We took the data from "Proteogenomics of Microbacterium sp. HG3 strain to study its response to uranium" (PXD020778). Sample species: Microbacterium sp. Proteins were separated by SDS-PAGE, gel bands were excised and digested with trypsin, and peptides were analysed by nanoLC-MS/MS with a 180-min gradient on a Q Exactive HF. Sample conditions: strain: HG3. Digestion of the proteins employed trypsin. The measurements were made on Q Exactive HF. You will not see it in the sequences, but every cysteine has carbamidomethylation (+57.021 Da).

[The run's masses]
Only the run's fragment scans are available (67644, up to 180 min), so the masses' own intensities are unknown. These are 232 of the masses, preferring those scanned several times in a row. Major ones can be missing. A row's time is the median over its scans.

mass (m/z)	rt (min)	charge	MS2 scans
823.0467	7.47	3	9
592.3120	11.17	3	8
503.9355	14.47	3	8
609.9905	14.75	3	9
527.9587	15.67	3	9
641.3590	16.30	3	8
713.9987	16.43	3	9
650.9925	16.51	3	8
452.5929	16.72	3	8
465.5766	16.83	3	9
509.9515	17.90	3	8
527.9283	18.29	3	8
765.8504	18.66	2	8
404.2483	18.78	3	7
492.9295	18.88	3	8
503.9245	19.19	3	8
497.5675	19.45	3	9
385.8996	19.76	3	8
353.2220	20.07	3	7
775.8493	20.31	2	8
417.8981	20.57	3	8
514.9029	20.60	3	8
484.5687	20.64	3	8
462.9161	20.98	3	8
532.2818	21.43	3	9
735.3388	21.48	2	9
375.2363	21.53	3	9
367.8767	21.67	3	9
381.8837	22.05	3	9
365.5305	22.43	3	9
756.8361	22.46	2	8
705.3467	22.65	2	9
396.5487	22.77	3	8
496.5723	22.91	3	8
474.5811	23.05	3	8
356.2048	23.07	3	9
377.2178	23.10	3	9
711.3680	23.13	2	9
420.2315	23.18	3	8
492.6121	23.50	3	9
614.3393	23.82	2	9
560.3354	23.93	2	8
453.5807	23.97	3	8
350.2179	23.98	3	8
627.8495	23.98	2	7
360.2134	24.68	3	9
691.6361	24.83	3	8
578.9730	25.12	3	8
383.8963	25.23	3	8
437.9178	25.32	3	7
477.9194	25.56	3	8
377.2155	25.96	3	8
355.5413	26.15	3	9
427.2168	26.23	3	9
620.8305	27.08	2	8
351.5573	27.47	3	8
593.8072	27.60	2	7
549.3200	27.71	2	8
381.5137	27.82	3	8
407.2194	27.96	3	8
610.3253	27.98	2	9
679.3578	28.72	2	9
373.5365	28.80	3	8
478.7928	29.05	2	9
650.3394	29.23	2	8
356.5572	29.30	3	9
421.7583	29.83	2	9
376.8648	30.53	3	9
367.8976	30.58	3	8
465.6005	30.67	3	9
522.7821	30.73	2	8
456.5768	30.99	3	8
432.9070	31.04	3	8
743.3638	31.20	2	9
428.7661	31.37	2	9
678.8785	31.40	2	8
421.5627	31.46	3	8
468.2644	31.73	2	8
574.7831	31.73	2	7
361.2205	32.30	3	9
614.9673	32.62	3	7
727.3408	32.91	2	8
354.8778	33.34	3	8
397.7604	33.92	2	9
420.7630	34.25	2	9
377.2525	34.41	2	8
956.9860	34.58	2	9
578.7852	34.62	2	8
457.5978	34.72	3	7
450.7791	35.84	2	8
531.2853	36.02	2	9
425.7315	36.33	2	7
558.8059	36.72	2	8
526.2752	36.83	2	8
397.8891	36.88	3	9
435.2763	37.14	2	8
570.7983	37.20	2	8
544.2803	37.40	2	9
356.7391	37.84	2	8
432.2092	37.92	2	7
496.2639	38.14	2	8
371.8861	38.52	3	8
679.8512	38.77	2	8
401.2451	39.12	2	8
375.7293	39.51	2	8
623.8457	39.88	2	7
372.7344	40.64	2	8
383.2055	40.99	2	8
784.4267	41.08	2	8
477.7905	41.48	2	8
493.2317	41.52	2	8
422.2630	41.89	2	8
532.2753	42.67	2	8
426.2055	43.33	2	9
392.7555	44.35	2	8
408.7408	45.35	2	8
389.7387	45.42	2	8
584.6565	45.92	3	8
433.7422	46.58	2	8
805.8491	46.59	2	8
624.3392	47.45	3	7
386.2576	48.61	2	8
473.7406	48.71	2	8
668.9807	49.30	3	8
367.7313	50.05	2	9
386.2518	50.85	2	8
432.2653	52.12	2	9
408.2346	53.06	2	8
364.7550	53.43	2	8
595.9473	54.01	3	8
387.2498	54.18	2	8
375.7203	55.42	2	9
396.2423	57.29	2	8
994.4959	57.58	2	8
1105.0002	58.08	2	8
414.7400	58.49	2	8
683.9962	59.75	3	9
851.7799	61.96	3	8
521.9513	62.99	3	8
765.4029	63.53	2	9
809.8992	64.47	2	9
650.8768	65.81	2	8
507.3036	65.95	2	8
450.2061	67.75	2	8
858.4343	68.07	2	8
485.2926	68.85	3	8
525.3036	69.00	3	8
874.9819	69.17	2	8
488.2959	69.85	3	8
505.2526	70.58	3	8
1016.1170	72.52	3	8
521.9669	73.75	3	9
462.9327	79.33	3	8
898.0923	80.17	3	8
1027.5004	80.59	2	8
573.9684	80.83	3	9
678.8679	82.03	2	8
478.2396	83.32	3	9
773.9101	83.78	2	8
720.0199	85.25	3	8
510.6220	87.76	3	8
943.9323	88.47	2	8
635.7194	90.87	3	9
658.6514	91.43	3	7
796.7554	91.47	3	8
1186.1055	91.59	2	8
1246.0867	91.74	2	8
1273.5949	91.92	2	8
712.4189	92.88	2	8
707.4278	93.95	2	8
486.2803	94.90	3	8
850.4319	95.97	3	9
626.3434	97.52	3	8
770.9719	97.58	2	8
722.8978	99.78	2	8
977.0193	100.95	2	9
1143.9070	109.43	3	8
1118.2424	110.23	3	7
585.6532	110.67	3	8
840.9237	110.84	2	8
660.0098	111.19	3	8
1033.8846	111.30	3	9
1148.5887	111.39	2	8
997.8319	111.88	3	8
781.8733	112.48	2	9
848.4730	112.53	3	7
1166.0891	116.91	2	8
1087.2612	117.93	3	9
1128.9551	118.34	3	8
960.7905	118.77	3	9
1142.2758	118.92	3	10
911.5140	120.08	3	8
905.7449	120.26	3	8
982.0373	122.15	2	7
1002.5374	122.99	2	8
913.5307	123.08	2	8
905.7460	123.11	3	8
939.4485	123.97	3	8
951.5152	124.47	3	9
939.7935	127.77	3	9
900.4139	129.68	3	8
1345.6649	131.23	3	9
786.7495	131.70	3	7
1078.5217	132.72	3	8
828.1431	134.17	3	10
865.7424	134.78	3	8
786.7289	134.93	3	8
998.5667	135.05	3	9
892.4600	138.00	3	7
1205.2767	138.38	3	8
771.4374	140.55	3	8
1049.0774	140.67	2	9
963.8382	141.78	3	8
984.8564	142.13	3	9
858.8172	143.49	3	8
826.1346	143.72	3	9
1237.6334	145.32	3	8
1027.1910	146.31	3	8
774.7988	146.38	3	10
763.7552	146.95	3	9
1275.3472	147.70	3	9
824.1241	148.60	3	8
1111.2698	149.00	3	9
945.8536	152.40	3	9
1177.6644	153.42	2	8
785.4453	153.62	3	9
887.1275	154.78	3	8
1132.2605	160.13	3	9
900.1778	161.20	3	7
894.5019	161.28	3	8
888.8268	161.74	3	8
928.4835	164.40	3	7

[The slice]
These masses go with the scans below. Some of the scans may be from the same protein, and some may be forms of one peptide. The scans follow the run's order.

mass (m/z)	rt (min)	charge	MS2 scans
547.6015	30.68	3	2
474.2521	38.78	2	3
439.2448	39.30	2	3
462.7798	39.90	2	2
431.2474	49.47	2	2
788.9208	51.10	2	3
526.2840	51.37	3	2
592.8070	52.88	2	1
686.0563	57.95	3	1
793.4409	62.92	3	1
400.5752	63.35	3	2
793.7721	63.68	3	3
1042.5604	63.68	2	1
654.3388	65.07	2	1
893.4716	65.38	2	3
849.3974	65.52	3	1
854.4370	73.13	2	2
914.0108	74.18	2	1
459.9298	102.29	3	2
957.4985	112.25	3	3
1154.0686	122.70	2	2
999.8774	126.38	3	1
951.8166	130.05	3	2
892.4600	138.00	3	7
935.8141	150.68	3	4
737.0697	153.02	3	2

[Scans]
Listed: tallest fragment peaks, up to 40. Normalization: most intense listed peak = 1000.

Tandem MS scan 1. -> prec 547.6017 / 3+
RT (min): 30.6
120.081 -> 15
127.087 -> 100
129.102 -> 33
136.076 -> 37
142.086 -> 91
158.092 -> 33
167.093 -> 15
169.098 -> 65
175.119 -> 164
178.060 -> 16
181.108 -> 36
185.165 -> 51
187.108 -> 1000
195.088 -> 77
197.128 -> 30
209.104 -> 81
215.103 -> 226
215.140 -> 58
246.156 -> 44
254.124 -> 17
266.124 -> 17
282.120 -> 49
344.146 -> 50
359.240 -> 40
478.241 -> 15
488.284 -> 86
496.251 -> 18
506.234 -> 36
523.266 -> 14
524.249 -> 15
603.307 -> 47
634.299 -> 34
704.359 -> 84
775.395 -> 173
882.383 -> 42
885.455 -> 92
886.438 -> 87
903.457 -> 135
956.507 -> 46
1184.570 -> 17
Best match: DVELSGHQATDEIAR
Match confidence: 0.99
Peak identities: 158.09 (y1-NH3), 167.09 (internal-GH-CO), 175.12 (y1), 187.11 (a2), 195.09 (internal-GH), 215.10 (b2), 246.16 (y2), 266.12 (internal-HQ), 282.12 (internal-SGH), 344.15 (b3), 359.24 (y3), 488.28 (y4), 603.31 (y5), 704.36 (y6), 775.40 (y7), 903.46 (y8), 1184.57 (y11)

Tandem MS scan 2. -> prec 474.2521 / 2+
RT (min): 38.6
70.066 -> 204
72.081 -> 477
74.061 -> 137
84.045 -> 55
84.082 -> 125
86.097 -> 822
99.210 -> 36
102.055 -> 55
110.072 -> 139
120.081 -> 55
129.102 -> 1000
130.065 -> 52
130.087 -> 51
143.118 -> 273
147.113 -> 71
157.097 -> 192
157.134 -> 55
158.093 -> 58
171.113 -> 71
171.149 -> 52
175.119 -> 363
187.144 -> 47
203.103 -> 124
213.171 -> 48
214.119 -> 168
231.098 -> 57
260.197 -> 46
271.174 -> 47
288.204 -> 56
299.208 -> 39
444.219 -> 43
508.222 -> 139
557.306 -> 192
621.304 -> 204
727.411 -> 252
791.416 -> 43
Best match: GVGLLDM(+15.99)AR
Match confidence: 0.99
From: Gfo/Idh/MocA family oxidoreductase (PWF71_12080, A0AAJ5V989, Microbacterium maritypicum)
Peak identities: 72.08 (Imm-V), 86.10 (Imm-L/I), 129.10 (a2), 143.12 (internal-GL-CO), 157.10 (b2), 158.09 (y1-NH3), 171.11 (internal-GL), 175.12 (y1), 214.12 (b3), 444.22 (y4-CH4SO), 508.22 (y4), 557.31 (y5-CH4SO), 621.30 (y5), 727.41 (y7-CH4SO), 791.42 (y7)

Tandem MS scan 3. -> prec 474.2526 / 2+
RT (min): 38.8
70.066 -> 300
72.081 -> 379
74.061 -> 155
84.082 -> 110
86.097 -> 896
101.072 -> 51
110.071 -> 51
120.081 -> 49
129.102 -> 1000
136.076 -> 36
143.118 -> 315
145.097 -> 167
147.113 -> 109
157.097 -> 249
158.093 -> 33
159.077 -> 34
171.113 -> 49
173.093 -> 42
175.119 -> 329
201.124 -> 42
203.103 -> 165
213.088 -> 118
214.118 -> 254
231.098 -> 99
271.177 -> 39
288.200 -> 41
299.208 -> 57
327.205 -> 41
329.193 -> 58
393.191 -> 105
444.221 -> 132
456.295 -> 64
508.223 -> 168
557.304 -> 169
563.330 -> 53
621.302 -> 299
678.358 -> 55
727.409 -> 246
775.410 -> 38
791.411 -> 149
Same precursor as scan 2 and at about the same time. Shared peaks include scan 2's b2, b3, y1, y4, y5 and y7.
Best match: GVGLLDM(+15.99)AR
Match confidence: 0.99
From: Gfo/Idh/MocA family oxidoreductase (PWF71_12080, A0AAJ5V989, Microbacterium maritypicum)
Peak identities: 72.08 (Imm-V), 86.10 (Imm-L/I), 129.10 (a2), 143.12 (internal-GL-CO), 157.10 (b2), 158.09 (y1-NH3), 171.11 (internal-GL), 175.12 (y1), 214.12 (b3), 299.21 (a4), 327.21 (b4), 329.19 (y3-CH4SO), 393.19 (y3), 444.22 (y4-CH4SO), 508.22 (y4), 557.30 (y5-CH4SO), 621.30 (y5), 727.41 (y7-CH4SO), 791.41 (y7)

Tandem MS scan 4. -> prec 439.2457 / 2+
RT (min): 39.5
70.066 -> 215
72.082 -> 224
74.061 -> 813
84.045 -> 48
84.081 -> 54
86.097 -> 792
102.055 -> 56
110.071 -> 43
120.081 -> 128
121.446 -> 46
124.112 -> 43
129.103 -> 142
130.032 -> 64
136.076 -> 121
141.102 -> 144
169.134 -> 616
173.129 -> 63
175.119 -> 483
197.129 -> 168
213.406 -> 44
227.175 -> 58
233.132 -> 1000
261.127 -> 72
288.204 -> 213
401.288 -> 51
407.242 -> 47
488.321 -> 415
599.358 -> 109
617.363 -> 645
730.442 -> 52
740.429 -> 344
Best match: M(+15.99)IESLLR
Match confidence: 0.99
From: tetrahydrofolate synthase (F6W70_09865, A0AAD3X5H5, Microbacterium maritypicum)
Peak identities: 84.05 (Imm-E-H2O), 86.10 (Imm-L/I), 102.06 (Imm-E), 175.12 (y1), 197.13 (b2-CH4SO), 227.18 (internal-LL), 233.13 (a2), 261.13 (b2), 288.20 (y2), 401.29 (y3), 488.32 (y4), 599.36 (y5-H2O), 617.36 (y5), 730.44 (y6)

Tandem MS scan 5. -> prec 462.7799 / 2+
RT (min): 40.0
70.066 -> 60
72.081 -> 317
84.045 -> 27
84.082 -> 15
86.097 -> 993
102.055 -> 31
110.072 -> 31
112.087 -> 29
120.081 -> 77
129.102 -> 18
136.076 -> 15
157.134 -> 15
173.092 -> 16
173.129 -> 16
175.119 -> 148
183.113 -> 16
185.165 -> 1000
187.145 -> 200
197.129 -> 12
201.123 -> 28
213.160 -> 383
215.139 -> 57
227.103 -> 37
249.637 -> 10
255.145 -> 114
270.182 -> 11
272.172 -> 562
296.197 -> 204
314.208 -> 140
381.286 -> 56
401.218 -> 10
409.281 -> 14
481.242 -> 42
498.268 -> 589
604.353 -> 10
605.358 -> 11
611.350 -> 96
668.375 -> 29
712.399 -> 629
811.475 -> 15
Best match: LVTLPEPR
Match confidence: 0.99
From: Pyridoxal phosphate-dependent aminotransferase (NMQ05_11260, A0ACD4B2R4, Microbacterium maritypicum)
Peak identities: 70.07 (Imm-P), 72.08 (Imm-V), 84.05 (Imm-E-H2O), 86.10 (Imm-L/I), 102.06 (Imm-E), 112.09 (Imm-R-NH3), 173.13 (internal-VT-CO), 175.12 (y1), 183.11 (internal-VT-H2O), 185.17 (a2), 187.15 (internal-TL-CO), 197.13 (internal-TL-H2O), 201.12 (internal-VT), 213.16 (b2), 215.14 (internal-TL), 227.10 (internal-PE), 249.64 (y4(2+)), 255.15 (y2-NH3), 272.17 (y2), 296.20 (b3-H2O), 314.21 (b3), 401.22 (y3), 409.28 (b4-H2O), 481.24 (y4-NH3), 498.27 (y4), 611.35 (y5), 712.40 (y6), 811.48 (y7)

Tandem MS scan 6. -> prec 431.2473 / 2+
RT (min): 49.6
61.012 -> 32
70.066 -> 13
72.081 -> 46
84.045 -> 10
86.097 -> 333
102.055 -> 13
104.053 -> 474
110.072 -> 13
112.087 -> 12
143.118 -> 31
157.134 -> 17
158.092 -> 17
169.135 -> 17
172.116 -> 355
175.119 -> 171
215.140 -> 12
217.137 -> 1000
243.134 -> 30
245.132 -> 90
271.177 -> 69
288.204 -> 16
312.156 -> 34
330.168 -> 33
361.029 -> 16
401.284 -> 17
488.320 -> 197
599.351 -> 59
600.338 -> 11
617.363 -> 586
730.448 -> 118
Compared with scan 4, the neutral mass is about 16.00 Da lighter. The peaks in common include scan 4's y1, y2, y3, y4, y5 and y6. Moved by the same mass: scan 4's b2 to 245.13.
Best match: MIESLLR
Match confidence: 0.99
From: tetrahydrofolate synthase (F6W70_09865, A0AAD3X5H5, Microbacterium maritypicum)
Peak identities: 84.05 (Imm-E-H2O), 86.10 (Imm-L/I), 102.06 (Imm-E), 104.05 (Imm-M), 112.09 (Imm-R-NH3), 158.09 (y1-NH3), 175.12 (y1), 215.14 (internal-IE-CO), 217.14 (a2), 243.13 (internal-IE), 245.13 (b2), 271.18 (y2-NH3), 288.20 (y2), 312.16 (internal-IES-H2O), 330.17 (internal-IES), 401.28 (y3), 488.32 (y4), 599.35 (y5-H2O), 600.34 (y5-NH3), 617.36 (y5), 730.45 (y6)

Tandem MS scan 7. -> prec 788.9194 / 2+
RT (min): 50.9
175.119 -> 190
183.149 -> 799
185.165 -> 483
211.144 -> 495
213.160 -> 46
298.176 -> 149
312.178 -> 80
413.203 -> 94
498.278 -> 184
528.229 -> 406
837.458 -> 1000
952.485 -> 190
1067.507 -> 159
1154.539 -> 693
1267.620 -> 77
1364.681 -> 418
Best match: VIPLSDDPIESVHR
Match confidence: 0.99
From: Arginine--tRNA ligase (argS, A0AAD3X4N5, Microbacterium maritypicum)
Peak identities: 175.12 (y1), 183.15 (internal-IP-CO), 185.17 (a2), 211.14 (internal-IP), 213.16 (b2), 298.18 (internal-PLS), 312.18 (y2), 413.20 (internal-PLSD), 498.28 (y4), 528.23 (internal-PLSDD), 837.46 (y7), 952.49 (y8), 1067.51 (y9), 1154.54 (y10), 1267.62 (y11), 1364.68 (y12)

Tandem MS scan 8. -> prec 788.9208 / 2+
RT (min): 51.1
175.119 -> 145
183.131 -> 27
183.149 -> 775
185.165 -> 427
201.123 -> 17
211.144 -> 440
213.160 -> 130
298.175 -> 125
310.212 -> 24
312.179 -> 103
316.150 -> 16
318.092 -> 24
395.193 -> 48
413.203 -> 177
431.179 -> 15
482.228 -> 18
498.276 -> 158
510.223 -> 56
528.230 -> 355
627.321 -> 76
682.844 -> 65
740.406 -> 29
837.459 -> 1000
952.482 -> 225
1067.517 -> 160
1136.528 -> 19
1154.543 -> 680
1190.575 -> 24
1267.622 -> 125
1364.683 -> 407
The same precursor as scan 7 and at about the same time. Shared peaks include scan 7's y2, y4, y7, y8, y9, y10, y11 and y12.
Best match: VIPLSDDPIESVHR
Match confidence: 0.99
From: Arginine--tRNA ligase (argS, A0AAD3X4N5, Microbacterium maritypicum)
Peak identities: 175.12 (y1), 183.15 (internal-IP-CO), 185.17 (a2), 201.12 (internal-LS), 211.14 (internal-IP), 213.16 (b2), 298.18 (internal-PLS), 310.21 (b3), 312.18 (y2), 316.15 (internal-LSD), 318.09 (internal-SDD), 413.20 (internal-PLSD), 431.18 (internal-LSDD), 498.28 (y4), 528.23 (internal-PLSDD), 627.32 (y5), 682.84 (y12(2+)), 740.41 (y6), 837.46 (y7), 952.48 (y8), 1067.52 (y9), 1136.53 (y10-H2O), 1154.54 (y10), 1267.62 (y11), 1364.68 (y12)

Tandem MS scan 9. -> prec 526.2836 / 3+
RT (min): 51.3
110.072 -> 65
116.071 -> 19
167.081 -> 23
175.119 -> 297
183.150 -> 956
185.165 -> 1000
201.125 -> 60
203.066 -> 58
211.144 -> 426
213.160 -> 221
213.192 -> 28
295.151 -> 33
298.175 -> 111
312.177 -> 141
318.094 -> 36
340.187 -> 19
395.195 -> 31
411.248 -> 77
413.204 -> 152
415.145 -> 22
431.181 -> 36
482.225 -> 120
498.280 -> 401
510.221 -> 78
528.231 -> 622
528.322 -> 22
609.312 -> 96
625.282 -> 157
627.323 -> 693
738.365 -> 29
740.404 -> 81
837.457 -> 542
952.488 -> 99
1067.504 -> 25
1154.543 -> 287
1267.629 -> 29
Same neutral mass as scan 8, in a different charge state and at about the same time. Recurring here: that scan's y4, y5, y6, y7, y8, y9, y10 and y11.
Best match: VIPLSDDPIESVHR
Match confidence: 0.99
From: Arginine--tRNA ligase (argS, A0AAD3X4N5, Microbacterium maritypicum)
Peak identities: 110.07 (Imm-H), 175.12 (y1), 183.15 (internal-IP-CO), 185.17 (a2), 201.13 (internal-LS), 203.07 (internal-SD), 211.14 (internal-IP), 213.16 (b2), 295.15 (y2-NH3), 298.18 (internal-PLS), 312.18 (y2), 318.09 (internal-SDD), 340.19 (internal-PIE), 411.25 (y3), 413.20 (internal-PLSD), 415.15 (internal-SDDP), 431.18 (internal-LSDD), 498.28 (y4), 528.23 (internal-PLSDD), 609.31 (y5-H2O), 625.28 (internal-PLSDDP), 627.32 (y5), 740.40 (y6), 837.46 (y7), 952.49 (y8), 1067.50 (y9), 1154.54 (y10), 1267.63 (y11)

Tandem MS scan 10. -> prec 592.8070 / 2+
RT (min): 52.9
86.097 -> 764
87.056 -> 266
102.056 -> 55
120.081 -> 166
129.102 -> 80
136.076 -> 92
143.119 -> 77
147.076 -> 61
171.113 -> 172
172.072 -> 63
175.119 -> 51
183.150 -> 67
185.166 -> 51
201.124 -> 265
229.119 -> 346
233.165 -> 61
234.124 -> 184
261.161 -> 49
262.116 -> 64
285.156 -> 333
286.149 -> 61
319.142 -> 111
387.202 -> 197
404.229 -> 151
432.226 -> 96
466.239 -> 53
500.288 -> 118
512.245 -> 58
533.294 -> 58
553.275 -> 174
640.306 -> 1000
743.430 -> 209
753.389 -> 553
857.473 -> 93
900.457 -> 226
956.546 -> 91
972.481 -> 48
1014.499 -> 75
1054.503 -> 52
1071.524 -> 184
Best match: LGNFLSSYRQ
Match confidence: 0.99
From: Pyridoxal phosphate-dependent aminotransferase (NMQ05_11260, A0ACD4B2R4, Microbacterium maritypicum)
Peak identities: 86.10 (Imm-L/I), 87.06 (Imm-N), 120.08 (Imm-F), 136.08 (Imm-Y), 143.12 (a2), 147.08 (y1), 171.11 (b2), 172.07 (internal-GN), 201.12 (internal-LS), 233.17 (internal-FL-CO), 234.12 (internal-NF-CO), 261.16 (internal-FL), 262.12 (internal-NF), 285.16 (b3), 286.15 (y2-NH3), 319.14 (internal-GNF), 404.23 (a4), 432.23 (b4), 466.24 (y3), 553.28 (y4), 640.31 (y5), 753.39 (y6), 900.46 (y7), 1014.50 (y8), 1054.50 (y9-NH3), 1071.52 (y9)

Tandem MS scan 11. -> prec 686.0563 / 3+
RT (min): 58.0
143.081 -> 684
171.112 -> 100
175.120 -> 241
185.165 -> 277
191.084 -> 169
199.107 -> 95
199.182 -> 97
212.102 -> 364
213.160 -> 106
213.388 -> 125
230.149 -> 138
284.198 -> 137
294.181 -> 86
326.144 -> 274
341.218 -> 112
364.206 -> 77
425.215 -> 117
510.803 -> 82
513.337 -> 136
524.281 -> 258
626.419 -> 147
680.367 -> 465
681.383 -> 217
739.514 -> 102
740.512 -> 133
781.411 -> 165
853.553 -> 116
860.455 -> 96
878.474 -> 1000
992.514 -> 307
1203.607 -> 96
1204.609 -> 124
Best match: TKALVIINPNNPTGVVYSR
Match confidence: 0.99
From: Pyridoxal phosphate-dependent aminotransferase (NMQ05_11260, A0ACD4B2R4, Microbacterium maritypicum)
Peak identities: 171.11 (internal-PT-CO), 175.12 (y1), 185.17 (internal-LV-CO), 199.11 (internal-PT), 212.10 (internal-NP), 213.16 (internal-LV), 230.15 (b2), 284.20 (internal-ALV), 326.14 (internal-NPN), 341.22 (internal-IIN), 425.22 (y3), 513.34 (b5), 524.28 (y4), 626.42 (b6), 680.37 (y6), 739.51 (b7), 781.41 (y7), 853.55 (b8), 860.46 (y8-H2O), 878.47 (y8), 992.51 (y9), 1203.61 (y11), 1204.61 (y11 13C)

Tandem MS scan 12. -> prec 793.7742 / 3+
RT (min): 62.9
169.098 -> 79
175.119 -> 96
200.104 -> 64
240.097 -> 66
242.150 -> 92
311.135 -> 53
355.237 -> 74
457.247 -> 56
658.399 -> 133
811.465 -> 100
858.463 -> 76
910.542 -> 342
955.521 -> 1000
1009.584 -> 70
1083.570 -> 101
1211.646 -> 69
Best match: AGIIKEGAAVVSAQQPAEAAEVLR via the M+1 peak
Match confidence: 0.90
From: tetrahydrofolate synthase (F6W70_09865, A0AAD3X5H5, Microbacterium maritypicum)
Peak identities: 169.10 (internal-PA), 175.12 (y1), 200.10 (internal-AQ), 242.15 (b3), 355.24 (b4), 658.40 (y6), 811.47 (b9), 858.46 (y8), 910.54 (b10), 955.52 (y9), 1009.58 (b11), 1083.57 (y10), 1211.65 (y11)

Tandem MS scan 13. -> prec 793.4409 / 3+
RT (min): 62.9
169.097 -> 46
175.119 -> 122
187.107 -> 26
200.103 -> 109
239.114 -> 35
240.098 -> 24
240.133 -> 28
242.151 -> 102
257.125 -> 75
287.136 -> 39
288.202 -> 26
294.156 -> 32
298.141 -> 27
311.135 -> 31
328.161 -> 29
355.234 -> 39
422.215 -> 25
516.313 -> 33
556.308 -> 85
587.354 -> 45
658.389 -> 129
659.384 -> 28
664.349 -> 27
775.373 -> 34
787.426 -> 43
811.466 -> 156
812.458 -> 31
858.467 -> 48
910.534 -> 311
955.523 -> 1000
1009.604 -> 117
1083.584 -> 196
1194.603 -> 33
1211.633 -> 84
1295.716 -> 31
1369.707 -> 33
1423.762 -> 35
Best match: AGIIKEGAAVVSAQQPAEAAEVLR
Match confidence: 0.99
From: tetrahydrofolate synthase (F6W70_09865, A0AAD3X5H5, Microbacterium maritypicum)
Peak identities: 169.10 (internal-PA), 175.12 (y1), 187.11 (internal-VS), 200.10 (internal-AQ), 242.15 (b3), 257.13 (internal-QQ), 287.14 (internal-SAQ), 288.20 (y2), 298.14 (internal-PAE), 328.16 (internal-AQQ), 355.23 (b4), 516.31 (y4), 587.35 (y5), 658.39 (y6), 787.43 (y7), 811.47 (b9), 858.47 (y8), 910.53 (b10), 955.52 (y9), 1009.60 (b11), 1083.58 (y10), 1194.60 (y11-NH3), 1211.63 (y11), 1295.72 (b14), 1369.71 (y13)

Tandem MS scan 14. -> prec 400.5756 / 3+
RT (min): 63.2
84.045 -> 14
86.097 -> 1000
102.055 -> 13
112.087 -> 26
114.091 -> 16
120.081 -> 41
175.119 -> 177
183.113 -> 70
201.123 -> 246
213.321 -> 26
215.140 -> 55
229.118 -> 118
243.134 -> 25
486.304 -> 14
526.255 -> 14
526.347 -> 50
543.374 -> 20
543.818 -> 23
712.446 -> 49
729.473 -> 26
Best match: IDLESVLVRR
Match confidence: 0.99
Peak identities: 84.05 (Imm-E-H2O), 86.10 (Imm-L/I), 102.06 (Imm-E), 112.09 (Imm-R-NH3), 175.12 (y1), 201.12 (a2), 215.14 (internal-LE-CO), 229.12 (b2), 243.13 (internal-LE), 486.30 (y8(2+)), 526.35 (y4-NH3), 543.37 (y4), 543.82 (y9(2+)), 712.45 (y6-NH3), 729.47 (y6)

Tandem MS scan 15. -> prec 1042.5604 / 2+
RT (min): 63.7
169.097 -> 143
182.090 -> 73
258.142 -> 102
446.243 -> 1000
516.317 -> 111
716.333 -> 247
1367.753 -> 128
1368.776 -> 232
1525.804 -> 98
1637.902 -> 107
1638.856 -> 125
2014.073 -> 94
Best match: SVAYHGTPQGALAITGIPAMK via the M+1 peak
Match confidence: 0.60
Peak identities: 169.10 (b2-H2O), 258.14 (b3), 446.24 (y4), 716.33 (b7), 1367.75 (y14)

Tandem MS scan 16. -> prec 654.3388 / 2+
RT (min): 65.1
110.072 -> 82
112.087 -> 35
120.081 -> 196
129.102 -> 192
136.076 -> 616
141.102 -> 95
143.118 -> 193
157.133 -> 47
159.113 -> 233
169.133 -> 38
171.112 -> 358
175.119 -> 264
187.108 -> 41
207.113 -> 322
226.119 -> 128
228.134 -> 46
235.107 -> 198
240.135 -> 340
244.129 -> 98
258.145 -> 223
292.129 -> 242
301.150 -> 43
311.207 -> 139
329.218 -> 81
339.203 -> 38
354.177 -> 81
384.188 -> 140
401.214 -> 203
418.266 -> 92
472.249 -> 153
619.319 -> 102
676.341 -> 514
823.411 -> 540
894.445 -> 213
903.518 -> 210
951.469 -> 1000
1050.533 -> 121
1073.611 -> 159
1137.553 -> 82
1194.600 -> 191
Best match: IGSVGAFGFAPER
Match confidence: 0.99
Peak identities: 112.09 (Imm-R-NH3), 120.08 (Imm-F), 143.12 (a2), 159.11 (internal-SV-CO), 171.11 (b2), 175.12 (y1), 187.11 (internal-SV), 226.12 (internal-GSV-H2O), 228.13 (internal-VGA), 240.14 (b3-H2O), 244.13 (internal-GSV), 258.15 (b3), 301.15 (internal-GSVG), 339.20 (b4-H2O), 384.19 (y3-NH3), 401.21 (y3), 472.25 (y4), 619.32 (y5), 676.34 (y6), 823.41 (y7), 894.45 (y8), 951.47 (y9), 1050.53 (y10), 1194.60 (y12)

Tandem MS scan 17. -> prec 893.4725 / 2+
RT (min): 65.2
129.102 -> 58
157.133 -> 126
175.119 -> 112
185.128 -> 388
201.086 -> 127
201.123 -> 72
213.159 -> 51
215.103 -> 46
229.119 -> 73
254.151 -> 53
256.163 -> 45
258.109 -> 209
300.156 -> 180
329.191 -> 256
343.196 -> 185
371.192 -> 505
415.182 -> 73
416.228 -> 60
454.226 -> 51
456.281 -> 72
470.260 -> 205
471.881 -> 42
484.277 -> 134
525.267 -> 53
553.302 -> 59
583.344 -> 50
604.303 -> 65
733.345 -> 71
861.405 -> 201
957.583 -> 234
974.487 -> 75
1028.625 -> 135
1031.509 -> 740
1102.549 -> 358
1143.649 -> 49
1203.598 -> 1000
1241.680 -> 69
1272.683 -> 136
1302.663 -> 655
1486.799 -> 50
Best match: IAADIVTAGLQESTSPGR
Match confidence: 0.99
From: tetrahydrofolate synthase (F6W70_09865, A0AAD3X5H5, Microbacterium maritypicum)
Peak identities: 157.13 (a2), 175.12 (y1), 185.13 (b2), 201.12 (internal-VT), 213.16 (internal-IV), 229.12 (internal-DI), 256.16 (b3), 258.11 (internal-QE), 300.16 (internal-ADI), 329.19 (y3), 343.20 (a4), 371.19 (b4), 416.23 (y4), 456.28 (a5), 484.28 (b5), 583.34 (b6), 604.30 (y6), 733.35 (y7), 861.41 (y8), 974.49 (y9), 1031.51 (y10), 1102.55 (y11), 1203.60 (y12), 1302.66 (y13)

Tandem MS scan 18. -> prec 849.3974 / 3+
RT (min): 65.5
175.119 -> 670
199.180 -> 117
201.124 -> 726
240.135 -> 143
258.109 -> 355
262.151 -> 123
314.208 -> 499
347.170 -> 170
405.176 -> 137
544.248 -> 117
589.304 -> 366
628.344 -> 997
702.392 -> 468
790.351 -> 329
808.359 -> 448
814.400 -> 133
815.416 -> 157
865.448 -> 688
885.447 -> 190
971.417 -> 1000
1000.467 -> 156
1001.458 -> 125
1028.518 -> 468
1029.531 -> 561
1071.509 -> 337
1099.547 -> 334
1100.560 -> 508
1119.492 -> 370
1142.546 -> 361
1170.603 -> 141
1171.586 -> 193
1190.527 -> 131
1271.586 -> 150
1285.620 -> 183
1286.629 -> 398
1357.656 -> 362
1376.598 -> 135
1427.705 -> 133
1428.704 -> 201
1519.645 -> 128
Best match: RSNGEYTYFAADAAYYLNKGDR via the M+1 peak
Match confidence: 0.99
From: Arginine--tRNA ligase (argS, A0AAD3X4N5, Microbacterium maritypicum)
Peak identities: 175.12 (y1), 258.11 (internal-AAD), 347.17 (y3), 405.18 (internal-FAAD), 544.25 (b5), 589.30 (y5), 702.39 (y6), 790.35 (b7-H2O), 808.36 (b7), 865.45 (y7), 971.42 (b8), 1001.46 (y17(2+)), 1028.52 (y8), 1099.55 (y9), 1100.56 (y9 13C), 1170.60 (y10), 1285.62 (y11), 1286.63 (y11 13C), 1427.71 (y13), 1428.70 (y13 13C)

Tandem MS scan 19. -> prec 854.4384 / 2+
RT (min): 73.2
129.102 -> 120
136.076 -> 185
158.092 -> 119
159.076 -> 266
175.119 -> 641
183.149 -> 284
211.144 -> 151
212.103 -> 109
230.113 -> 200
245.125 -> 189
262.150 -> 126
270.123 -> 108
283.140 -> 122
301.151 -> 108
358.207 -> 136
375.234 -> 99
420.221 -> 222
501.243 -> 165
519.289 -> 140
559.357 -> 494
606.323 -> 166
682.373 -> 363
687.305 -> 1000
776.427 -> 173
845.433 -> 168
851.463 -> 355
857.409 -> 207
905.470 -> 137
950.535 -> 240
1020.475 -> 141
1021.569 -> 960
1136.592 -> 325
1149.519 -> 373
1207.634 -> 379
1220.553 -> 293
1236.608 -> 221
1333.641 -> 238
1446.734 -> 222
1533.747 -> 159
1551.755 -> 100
Best match: SAADRADAVYEALLSR
Match confidence: 0.99
From: tetrahydrofolate synthase (F6W70_09865, A0AAD3X5H5, Microbacterium maritypicum)
Peak identities: 136.08 (Imm-Y), 158.09 (y1-NH3), 159.08 (b2), 175.12 (y1), 212.10 (b3-H2O), 230.11 (b3), 245.13 (y2-NH3), 262.15 (y2), 358.21 (y3-NH3), 375.23 (y3), 501.24 (b5), 559.36 (y5), 682.37 (y12(2+)), 687.31 (b7), 845.43 (precursor-H2O(2+)), 851.46 (y7), 857.41 (b9), 950.54 (y8), 1020.48 (b10), 1021.57 (y9), 1136.59 (y10), 1149.52 (b11), 1207.63 (y11), 1220.55 (b12), 1333.64 (b13), 1446.73 (b14), 1533.75 (b15)

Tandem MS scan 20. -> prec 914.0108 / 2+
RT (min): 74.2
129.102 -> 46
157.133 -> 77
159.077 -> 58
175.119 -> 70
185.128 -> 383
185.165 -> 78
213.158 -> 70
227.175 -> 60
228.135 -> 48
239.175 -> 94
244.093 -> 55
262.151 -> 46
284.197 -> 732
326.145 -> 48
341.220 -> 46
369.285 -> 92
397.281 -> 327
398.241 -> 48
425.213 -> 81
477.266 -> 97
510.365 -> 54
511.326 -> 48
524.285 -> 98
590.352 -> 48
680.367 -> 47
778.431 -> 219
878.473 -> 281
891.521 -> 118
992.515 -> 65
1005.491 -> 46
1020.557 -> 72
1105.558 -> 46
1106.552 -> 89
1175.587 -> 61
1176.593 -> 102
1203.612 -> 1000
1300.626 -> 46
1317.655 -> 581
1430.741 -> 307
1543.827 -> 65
Compared with scan 11, this peptide measures about 229.14 Da lighter. The peaks in common include scan 11's y1, y3, y4, y6, y8, y9 and y11. Moved by the same mass: scan 11's b5 to 284.20 (b3 here), b6 to 397.28 (b4 here), b7 to 510.37 (b5 here).
Best match: ALVIINPNNPTGVVYSR
Match confidence: 0.99
From: Pyridoxal phosphate-dependent aminotransferase (NMQ05_11260, A0ACD4B2R4, Microbacterium maritypicum)
Peak identities: 157.13 (a2), 175.12 (y1), 185.13 (b2), 185.17 (internal-LV-CO), 213.16 (internal-LV), 227.18 (internal-II), 228.14 (internal-IN), 262.15 (y2), 284.20 (b3), 326.15 (internal-NPN), 341.22 (internal-IIN), 369.29 (a4), 397.28 (b4), 425.21 (y3), 510.37 (b5), 524.29 (y4), 680.37 (y6), 878.47 (y8), 992.52 (y9), 1106.55 (y10), 1203.61 (y11), 1300.63 (y12-NH3), 1317.66 (y12), 1430.74 (y13), 1543.83 (y14)
Apparently also in the isolation window: SATGEWQVADENSTDQEISTLSTAAK (3+, m/z 913.76): 159.08 (b2), 477.27 (y5), 590.35 (y6), 778.43 (y8), 1020.56 (y10)

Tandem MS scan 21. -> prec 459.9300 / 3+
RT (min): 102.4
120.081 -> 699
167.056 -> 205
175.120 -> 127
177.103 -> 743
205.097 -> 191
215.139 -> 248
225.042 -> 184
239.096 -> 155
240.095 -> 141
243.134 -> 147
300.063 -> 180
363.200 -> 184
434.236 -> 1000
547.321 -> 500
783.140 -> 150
Best match: GFIEGITLLASTR
Match confidence: 0.45
Next best: GFLEGITLLASTR 0.45
From: Pyridoxal phosphate-dependent aminotransferase (NMQ05_11260, A0ACD4B2R4, Microbacterium maritypicum)
Peak identities, assuming the first: 120.08 (Imm-F), 175.12 (y1), 177.10 (a2), 205.10 (b2), 215.14 (internal-IT), 243.13 (internal-IE), 363.20 (y3), 434.24 (y4), 547.32 (y5)

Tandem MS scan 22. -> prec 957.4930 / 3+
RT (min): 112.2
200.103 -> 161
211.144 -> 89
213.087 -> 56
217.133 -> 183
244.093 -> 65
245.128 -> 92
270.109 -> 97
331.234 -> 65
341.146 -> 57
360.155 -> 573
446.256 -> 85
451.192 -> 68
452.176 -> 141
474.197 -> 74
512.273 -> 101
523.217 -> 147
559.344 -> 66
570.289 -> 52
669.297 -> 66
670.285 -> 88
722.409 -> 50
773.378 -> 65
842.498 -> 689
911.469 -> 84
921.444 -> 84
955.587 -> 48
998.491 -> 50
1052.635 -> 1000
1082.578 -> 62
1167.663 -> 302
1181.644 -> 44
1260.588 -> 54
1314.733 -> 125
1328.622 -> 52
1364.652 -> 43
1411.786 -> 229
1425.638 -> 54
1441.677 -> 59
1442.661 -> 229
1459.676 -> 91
Best match: QAGPDAFKLSSNENPFDPLPSVLDALK
Match confidence: 0.90
Peak identities: 200.10 (b2), 211.14 (internal-PL), 213.09 (internal-PD), 217.13 (internal-PF-CO), 244.09 (internal-NE), 245.13 (internal-PF), 270.11 (internal-GPD), 331.23 (y3), 341.15 (internal-ENP), 360.16 (internal-PFD), 446.26 (y4), 451.19 (b5-H2O), 452.18 (b5-NH3), 474.20 (internal-NPFD), 512.27 (internal-PSVLD), 523.22 (b6-NH3), 559.34 (y5), 570.29 (internal-PFDPL), 669.30 (b7-H2O), 670.29 (b7-NH3), 842.50 (y8), 911.47 (b9-NH3), 955.59 (y9), 998.49 (b10-NH3), 1052.64 (y10), 1167.66 (y11), 1314.73 (y12), 1328.62 (b13-NH3), 1411.79 (y13), 1441.68 (b14-H2O), 1442.66 (b14-NH3), 1459.68 (b14)

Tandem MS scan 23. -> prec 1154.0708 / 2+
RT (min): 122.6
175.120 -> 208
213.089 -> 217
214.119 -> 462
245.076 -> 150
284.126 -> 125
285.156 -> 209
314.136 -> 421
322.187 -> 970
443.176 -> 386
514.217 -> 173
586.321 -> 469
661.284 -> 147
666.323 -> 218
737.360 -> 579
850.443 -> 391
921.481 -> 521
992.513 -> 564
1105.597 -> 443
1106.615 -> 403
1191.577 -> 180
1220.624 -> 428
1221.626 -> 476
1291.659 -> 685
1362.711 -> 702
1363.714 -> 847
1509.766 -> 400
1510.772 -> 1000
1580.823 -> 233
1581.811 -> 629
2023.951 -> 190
Best match: VNAPDTEAFAADLAALAQTDFR
Match confidence: 0.99
Peak identities: 175.12 (y1), 213.09 (internal-PD), 214.12 (b2), 284.13 (internal-APD), 285.16 (b3), 314.14 (internal-PDT), 322.19 (y2), 443.18 (internal-PDTE), 514.22 (internal-PDTEA), 661.28 (internal-PDTEAF), 666.32 (y5), 737.36 (y6), 850.44 (y7), 921.48 (y8), 992.51 (y9), 1105.60 (y10), 1220.62 (y11), 1221.63 (y11 13C), 1291.66 (y12), 1362.71 (y13), 1363.71 (y13 13C), 1509.77 (y14), 1580.82 (y15)

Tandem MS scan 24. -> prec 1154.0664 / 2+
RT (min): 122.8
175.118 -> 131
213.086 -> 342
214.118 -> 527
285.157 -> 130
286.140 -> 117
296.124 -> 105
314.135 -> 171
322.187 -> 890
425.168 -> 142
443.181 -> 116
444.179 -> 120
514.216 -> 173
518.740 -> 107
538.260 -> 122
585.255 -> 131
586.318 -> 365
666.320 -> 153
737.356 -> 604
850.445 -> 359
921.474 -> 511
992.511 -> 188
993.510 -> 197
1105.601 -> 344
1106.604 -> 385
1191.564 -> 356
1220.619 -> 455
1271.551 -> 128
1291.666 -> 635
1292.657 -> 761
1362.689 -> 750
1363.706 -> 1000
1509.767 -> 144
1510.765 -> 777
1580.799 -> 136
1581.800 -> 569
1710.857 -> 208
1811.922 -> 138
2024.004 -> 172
The same precursor as scan 23 and at about the same time. Shared peaks include scan 23's y8, y9, y10, y11, y12, y13, y14 and y15.
Best match: VNAPDTEAFAADLAALAQTDFR
Match confidence: 0.99
Peak identities: 175.12 (y1), 213.09 (internal-PD), 214.12 (b2), 285.16 (b3), 296.12 (internal-PDT-H2O), 314.14 (internal-PDT), 322.19 (y2), 514.22 (internal-PDTEA), 538.26 (y4), 666.32 (y5), 737.36 (y6), 850.45 (y7), 921.47 (y8), 992.51 (y9), 993.51 (y9 13C), 1105.60 (y10), 1106.60 (y10 13C), 1220.62 (y11), 1291.67 (y12), 1362.69 (y13), 1509.77 (y14), 1580.80 (y15)

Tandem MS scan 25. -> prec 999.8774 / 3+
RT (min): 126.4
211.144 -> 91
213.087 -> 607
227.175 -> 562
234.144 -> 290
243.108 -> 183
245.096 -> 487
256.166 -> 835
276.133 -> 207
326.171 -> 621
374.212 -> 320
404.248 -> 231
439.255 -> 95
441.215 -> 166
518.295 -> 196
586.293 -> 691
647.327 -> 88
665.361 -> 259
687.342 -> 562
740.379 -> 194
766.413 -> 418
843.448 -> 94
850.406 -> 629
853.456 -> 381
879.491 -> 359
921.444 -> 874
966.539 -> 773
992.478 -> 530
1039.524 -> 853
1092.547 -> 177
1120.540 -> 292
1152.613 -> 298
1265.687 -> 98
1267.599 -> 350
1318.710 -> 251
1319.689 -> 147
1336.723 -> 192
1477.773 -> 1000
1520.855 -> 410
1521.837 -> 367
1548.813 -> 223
Best match: ILFDGAVHIPTATLAPDLLCLTFNGLSK
Match confidence: 0.99
From: Pyridoxal phosphate-dependent aminotransferase (NMQ05_11260, A0ACD4B2R4, Microbacterium maritypicum)
Peak identities: 211.14 (internal-IP), 213.09 (internal-PD), 227.18 (b2), 234.14 (y2), 326.17 (internal-PDL), 404.25 (y4), 439.26 (internal-PDLL), 518.30 (y5), 665.36 (y6), 766.41 (y7), 853.46 (b8), 879.49 (y8), 966.54 (b9), 1039.52 (y9), 1152.61 (y10), 1265.69 (y11), 1318.71 (b13-H2O), 1336.72 (b13), 1477.77 (y13), 1520.86 (b15), 1548.81 (y14)
Apparently also in the isolation window: GVVFPM(+15.99)PVNLGTINQFFQAAYTPDQAR (3+, m/z 999.83): 256.17 (b3), 374.21 (y3), 586.29 (y5), 687.34 (y6), 843.45 (b8), 850.41 (y7), 921.44 (y8), 992.48 (y9), 1120.54 (y10), 1267.60 (y11)

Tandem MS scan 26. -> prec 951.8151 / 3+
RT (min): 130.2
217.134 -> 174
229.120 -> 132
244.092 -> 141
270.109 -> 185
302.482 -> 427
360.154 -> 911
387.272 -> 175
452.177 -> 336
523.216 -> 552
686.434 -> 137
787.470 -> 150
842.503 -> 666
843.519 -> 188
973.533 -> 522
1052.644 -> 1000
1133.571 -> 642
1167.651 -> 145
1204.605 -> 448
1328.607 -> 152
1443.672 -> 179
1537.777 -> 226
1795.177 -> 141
Against scan 22, the neutral mass is about 17.03 Da lighter. Shared peaks include scan 22's y8, y10 and y11.
Best match: (-17.03)-QAGPDAFKLSSNENPFDPLPSVLDALK
Match confidence: 0.90
Peak identities: 229.12 (internal-LD), 244.09 (internal-NE), 270.11 (internal-GPD), 360.15 (internal-PFD), 452.18 (b5), 523.22 (b6), 842.50 (y8), 1052.64 (y10), 1167.65 (y11), 1204.61 (b23(2+)), 1328.61 (b13)
Apparently also in the isolation window: LPNLFHLATDVEGELACGETALDLVR (3+, m/z 951.82): 387.27 (y3), 787.47 (y7), 973.53 (y9), 1133.57 (y10)

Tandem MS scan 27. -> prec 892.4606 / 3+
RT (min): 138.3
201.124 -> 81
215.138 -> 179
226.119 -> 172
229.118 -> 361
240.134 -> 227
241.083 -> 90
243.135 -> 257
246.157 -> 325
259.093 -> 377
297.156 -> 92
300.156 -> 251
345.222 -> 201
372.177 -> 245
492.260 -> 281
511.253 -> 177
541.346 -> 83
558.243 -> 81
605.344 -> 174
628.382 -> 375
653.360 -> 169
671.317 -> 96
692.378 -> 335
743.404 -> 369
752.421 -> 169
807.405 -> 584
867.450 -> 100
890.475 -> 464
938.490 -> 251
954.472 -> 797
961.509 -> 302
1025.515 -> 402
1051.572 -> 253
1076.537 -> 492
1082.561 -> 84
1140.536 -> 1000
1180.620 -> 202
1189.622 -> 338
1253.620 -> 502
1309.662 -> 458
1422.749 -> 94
Best match: VEKPQAVDALEEIIDAFDSIM(+15.99)VAR
Match confidence: 0.99
Peak identities: 201.12 (a2), 215.14 (internal-LE-CO), 226.12 (internal-PQ), 229.12 (b2), 241.08 (internal-EE-H2O), 243.14 (internal-LE), 246.16 (y2), 259.09 (internal-EE), 297.16 (internal-PQA), 300.16 (internal-DAL), 345.22 (y3), 372.18 (internal-LEE), 492.26 (y4), 511.25 (internal-PQAVD), 541.35 (y5-CH4SO), 605.34 (y5), 628.38 (y6-CH4SO), 653.36 (b6), 692.38 (y6), 743.40 (y7-CH4SO), 752.42 (b7), 807.41 (y7), 867.45 (b8), 890.48 (y8-CH4SO), 938.49 (b9), 954.47 (y8), 961.51 (y9-CH4SO), 1025.52 (y9), 1051.57 (b10), 1076.54 (y10-CH4SO), 1140.54 (y10), 1180.62 (b11), 1189.62 (y11-CH4SO), 1253.62 (y11), 1309.66 (b12), 1422.75 (b13)

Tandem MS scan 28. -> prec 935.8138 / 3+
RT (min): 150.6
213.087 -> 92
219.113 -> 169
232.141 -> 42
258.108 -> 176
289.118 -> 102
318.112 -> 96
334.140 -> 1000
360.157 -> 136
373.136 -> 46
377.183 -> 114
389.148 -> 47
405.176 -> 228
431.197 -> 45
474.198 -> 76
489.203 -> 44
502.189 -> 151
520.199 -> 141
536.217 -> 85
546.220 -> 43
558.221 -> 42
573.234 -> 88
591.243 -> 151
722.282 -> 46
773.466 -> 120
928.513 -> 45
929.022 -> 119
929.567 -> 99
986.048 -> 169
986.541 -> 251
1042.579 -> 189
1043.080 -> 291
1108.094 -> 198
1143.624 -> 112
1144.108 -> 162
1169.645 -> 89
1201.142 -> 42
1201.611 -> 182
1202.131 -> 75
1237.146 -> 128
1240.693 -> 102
Best match: GEFADAMLDEIATALAGAERPFLLAGR
Match confidence: 0.90
Peak identities: 219.11 (internal-FA), 232.14 (y2), 258.11 (internal-ADA), 318.11 (internal-DAM), 334.14 (b3), 360.16 (internal-MLD), 377.18 (a4), 389.15 (internal-ADAM), 405.18 (b4), 431.20 (internal-DAML), 489.20 (internal-MLDE), 502.19 (b5-H2O), 520.20 (b5), 573.23 (b6-H2O), 591.24 (b6), 722.28 (b7), 773.47 (y7), 928.51 (y18(2+)), 929.57 (y8), 986.05 (y19(2+)), 986.54 (y19(2+) 13C), 1042.58 (y20(2+)), 1043.08 (y20(2+) 13C), 1108.09 (y21(2+)), 1143.62 (y22(2+)), 1169.65 (y11-NH3), 1201.14 (y23(2+)), 1240.69 (y12-NH3)

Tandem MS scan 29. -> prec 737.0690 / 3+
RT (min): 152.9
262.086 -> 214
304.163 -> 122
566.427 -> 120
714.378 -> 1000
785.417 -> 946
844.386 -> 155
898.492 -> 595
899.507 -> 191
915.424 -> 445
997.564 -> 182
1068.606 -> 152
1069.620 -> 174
Best match: M(+15.99)NPETLAAALLAVLAPIAEER
Match confidence: 0.90
From: Arginine--tRNA ligase (argS, A0AAD3X4N5, Microbacterium maritypicum)
Peak identities: 262.09 (b2), 304.16 (y2), 714.38 (y6), 785.42 (y7), 844.39 (b8), 898.49 (y8), 915.42 (b9), 997.56 (y9), 1068.61 (y10)

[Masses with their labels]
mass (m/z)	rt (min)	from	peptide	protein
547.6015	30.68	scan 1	DVELSGHQATDEIAR	-
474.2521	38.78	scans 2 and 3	GVGLLDM(+15.99)AR	Gfo/Idh/MocA family oxidoreductase (A0AAJ5V989)
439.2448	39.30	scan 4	M(+15.99)IESLLR	tetrahydrofolate synthase (A0AAD3X5H5)
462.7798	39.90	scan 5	LVTLPEPR	Pyridoxal phosphate-dependent aminotransferase (A0ACD4B2R4)
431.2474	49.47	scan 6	MIESLLR	tetrahydrofolate synthase (A0AAD3X5H5)
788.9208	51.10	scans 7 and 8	VIPLSDDPIESVHR	argS
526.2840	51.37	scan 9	VIPLSDDPIESVHR	argS
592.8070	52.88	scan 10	LGNFLSSYRQ	Pyridoxal phosphate-dependent aminotransferase (A0ACD4B2R4)
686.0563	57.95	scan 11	TKALVIINPNNPTGVVYSR	Pyridoxal phosphate-dependent aminotransferase (A0ACD4B2R4)
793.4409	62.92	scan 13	AGIIKEGAAVVSAQQPAEAAEVLR	tetrahydrofolate synthase (A0AAD3X5H5)
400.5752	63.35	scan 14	IDLESVLVRR	-
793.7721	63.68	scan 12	AGIIKEGAAVVSAQQPAEAAEVLR via the M+1 peak	tetrahydrofolate synthase (A0AAD3X5H5)
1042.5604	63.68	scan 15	SVAYHGTPQGALAITGIPAMK via the M+1 peak (uncertain)	-
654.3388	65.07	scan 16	IGSVGAFGFAPER	-
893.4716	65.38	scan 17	IAADIVTAGLQESTSPGR	tetrahydrofolate synthase (A0AAD3X5H5)
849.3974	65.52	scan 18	RSNGEYTYFAADAAYYLNKGDR via the M+1 peak	argS
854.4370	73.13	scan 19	SAADRADAVYEALLSR	tetrahydrofolate synthase (A0AAD3X5H5)
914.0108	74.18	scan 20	ALVIINPNNPTGVVYSR	Pyridoxal phosphate-dependent aminotransferase (A0ACD4B2R4)
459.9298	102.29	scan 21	GFIEGITLLASTR (I or L uncertain)	Pyridoxal phosphate-dependent aminotransferase (A0ACD4B2R4)
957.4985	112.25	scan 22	QAGPDAFKLSSNENPFDPLPSVLDALK	-
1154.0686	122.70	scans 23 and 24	VNAPDTEAFAADLAALAQTDFR	-
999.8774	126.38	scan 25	ILFDGAVHIPTATLAPDLLCLTFNGLSK	Pyridoxal phosphate-dependent aminotransferase (A0ACD4B2R4)
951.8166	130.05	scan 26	(-17.03)-QAGPDAFKLSSNENPFDPLPSVLDALK	-
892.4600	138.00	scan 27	VEKPQAVDALEEIIDAFDSIM(+15.99)VAR	-
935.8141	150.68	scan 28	GEFADAMLDEIATALAGAERPFLLAGR	-
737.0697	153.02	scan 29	M(+15.99)NPETLAAALLAVLAPIAEER	argS

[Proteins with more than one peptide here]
- Scans 4, 6, 12, 13, 17 and 19: 4 peptides of tetrahydrofolate synthase (F6W70_09865, A0AAD3X5H5, Microbacterium maritypicum). These scans cover residues 2-17, 61-67, 194-217 and 291-308 of its 450 residues.
- Scans 5, 10, 11, 20, 21 and 25: 6 peptides of Pyridoxal phosphate-dependent aminotransferase (NMQ05_11260, A0ACD4B2R4, Microbacterium maritypicum). These scans cover residues 173-191, 217-244, 267-279, 383-390 and 399-408 of its 408 residues.
- Scans 7, 8, 9, 18 and 29: 3 peptides of Arginine--tRNA ligase (argS, A0AAD3X4N5, Microbacterium maritypicum). These scans cover residues 1-21, 308-329 and 513-526 of its 554 residues.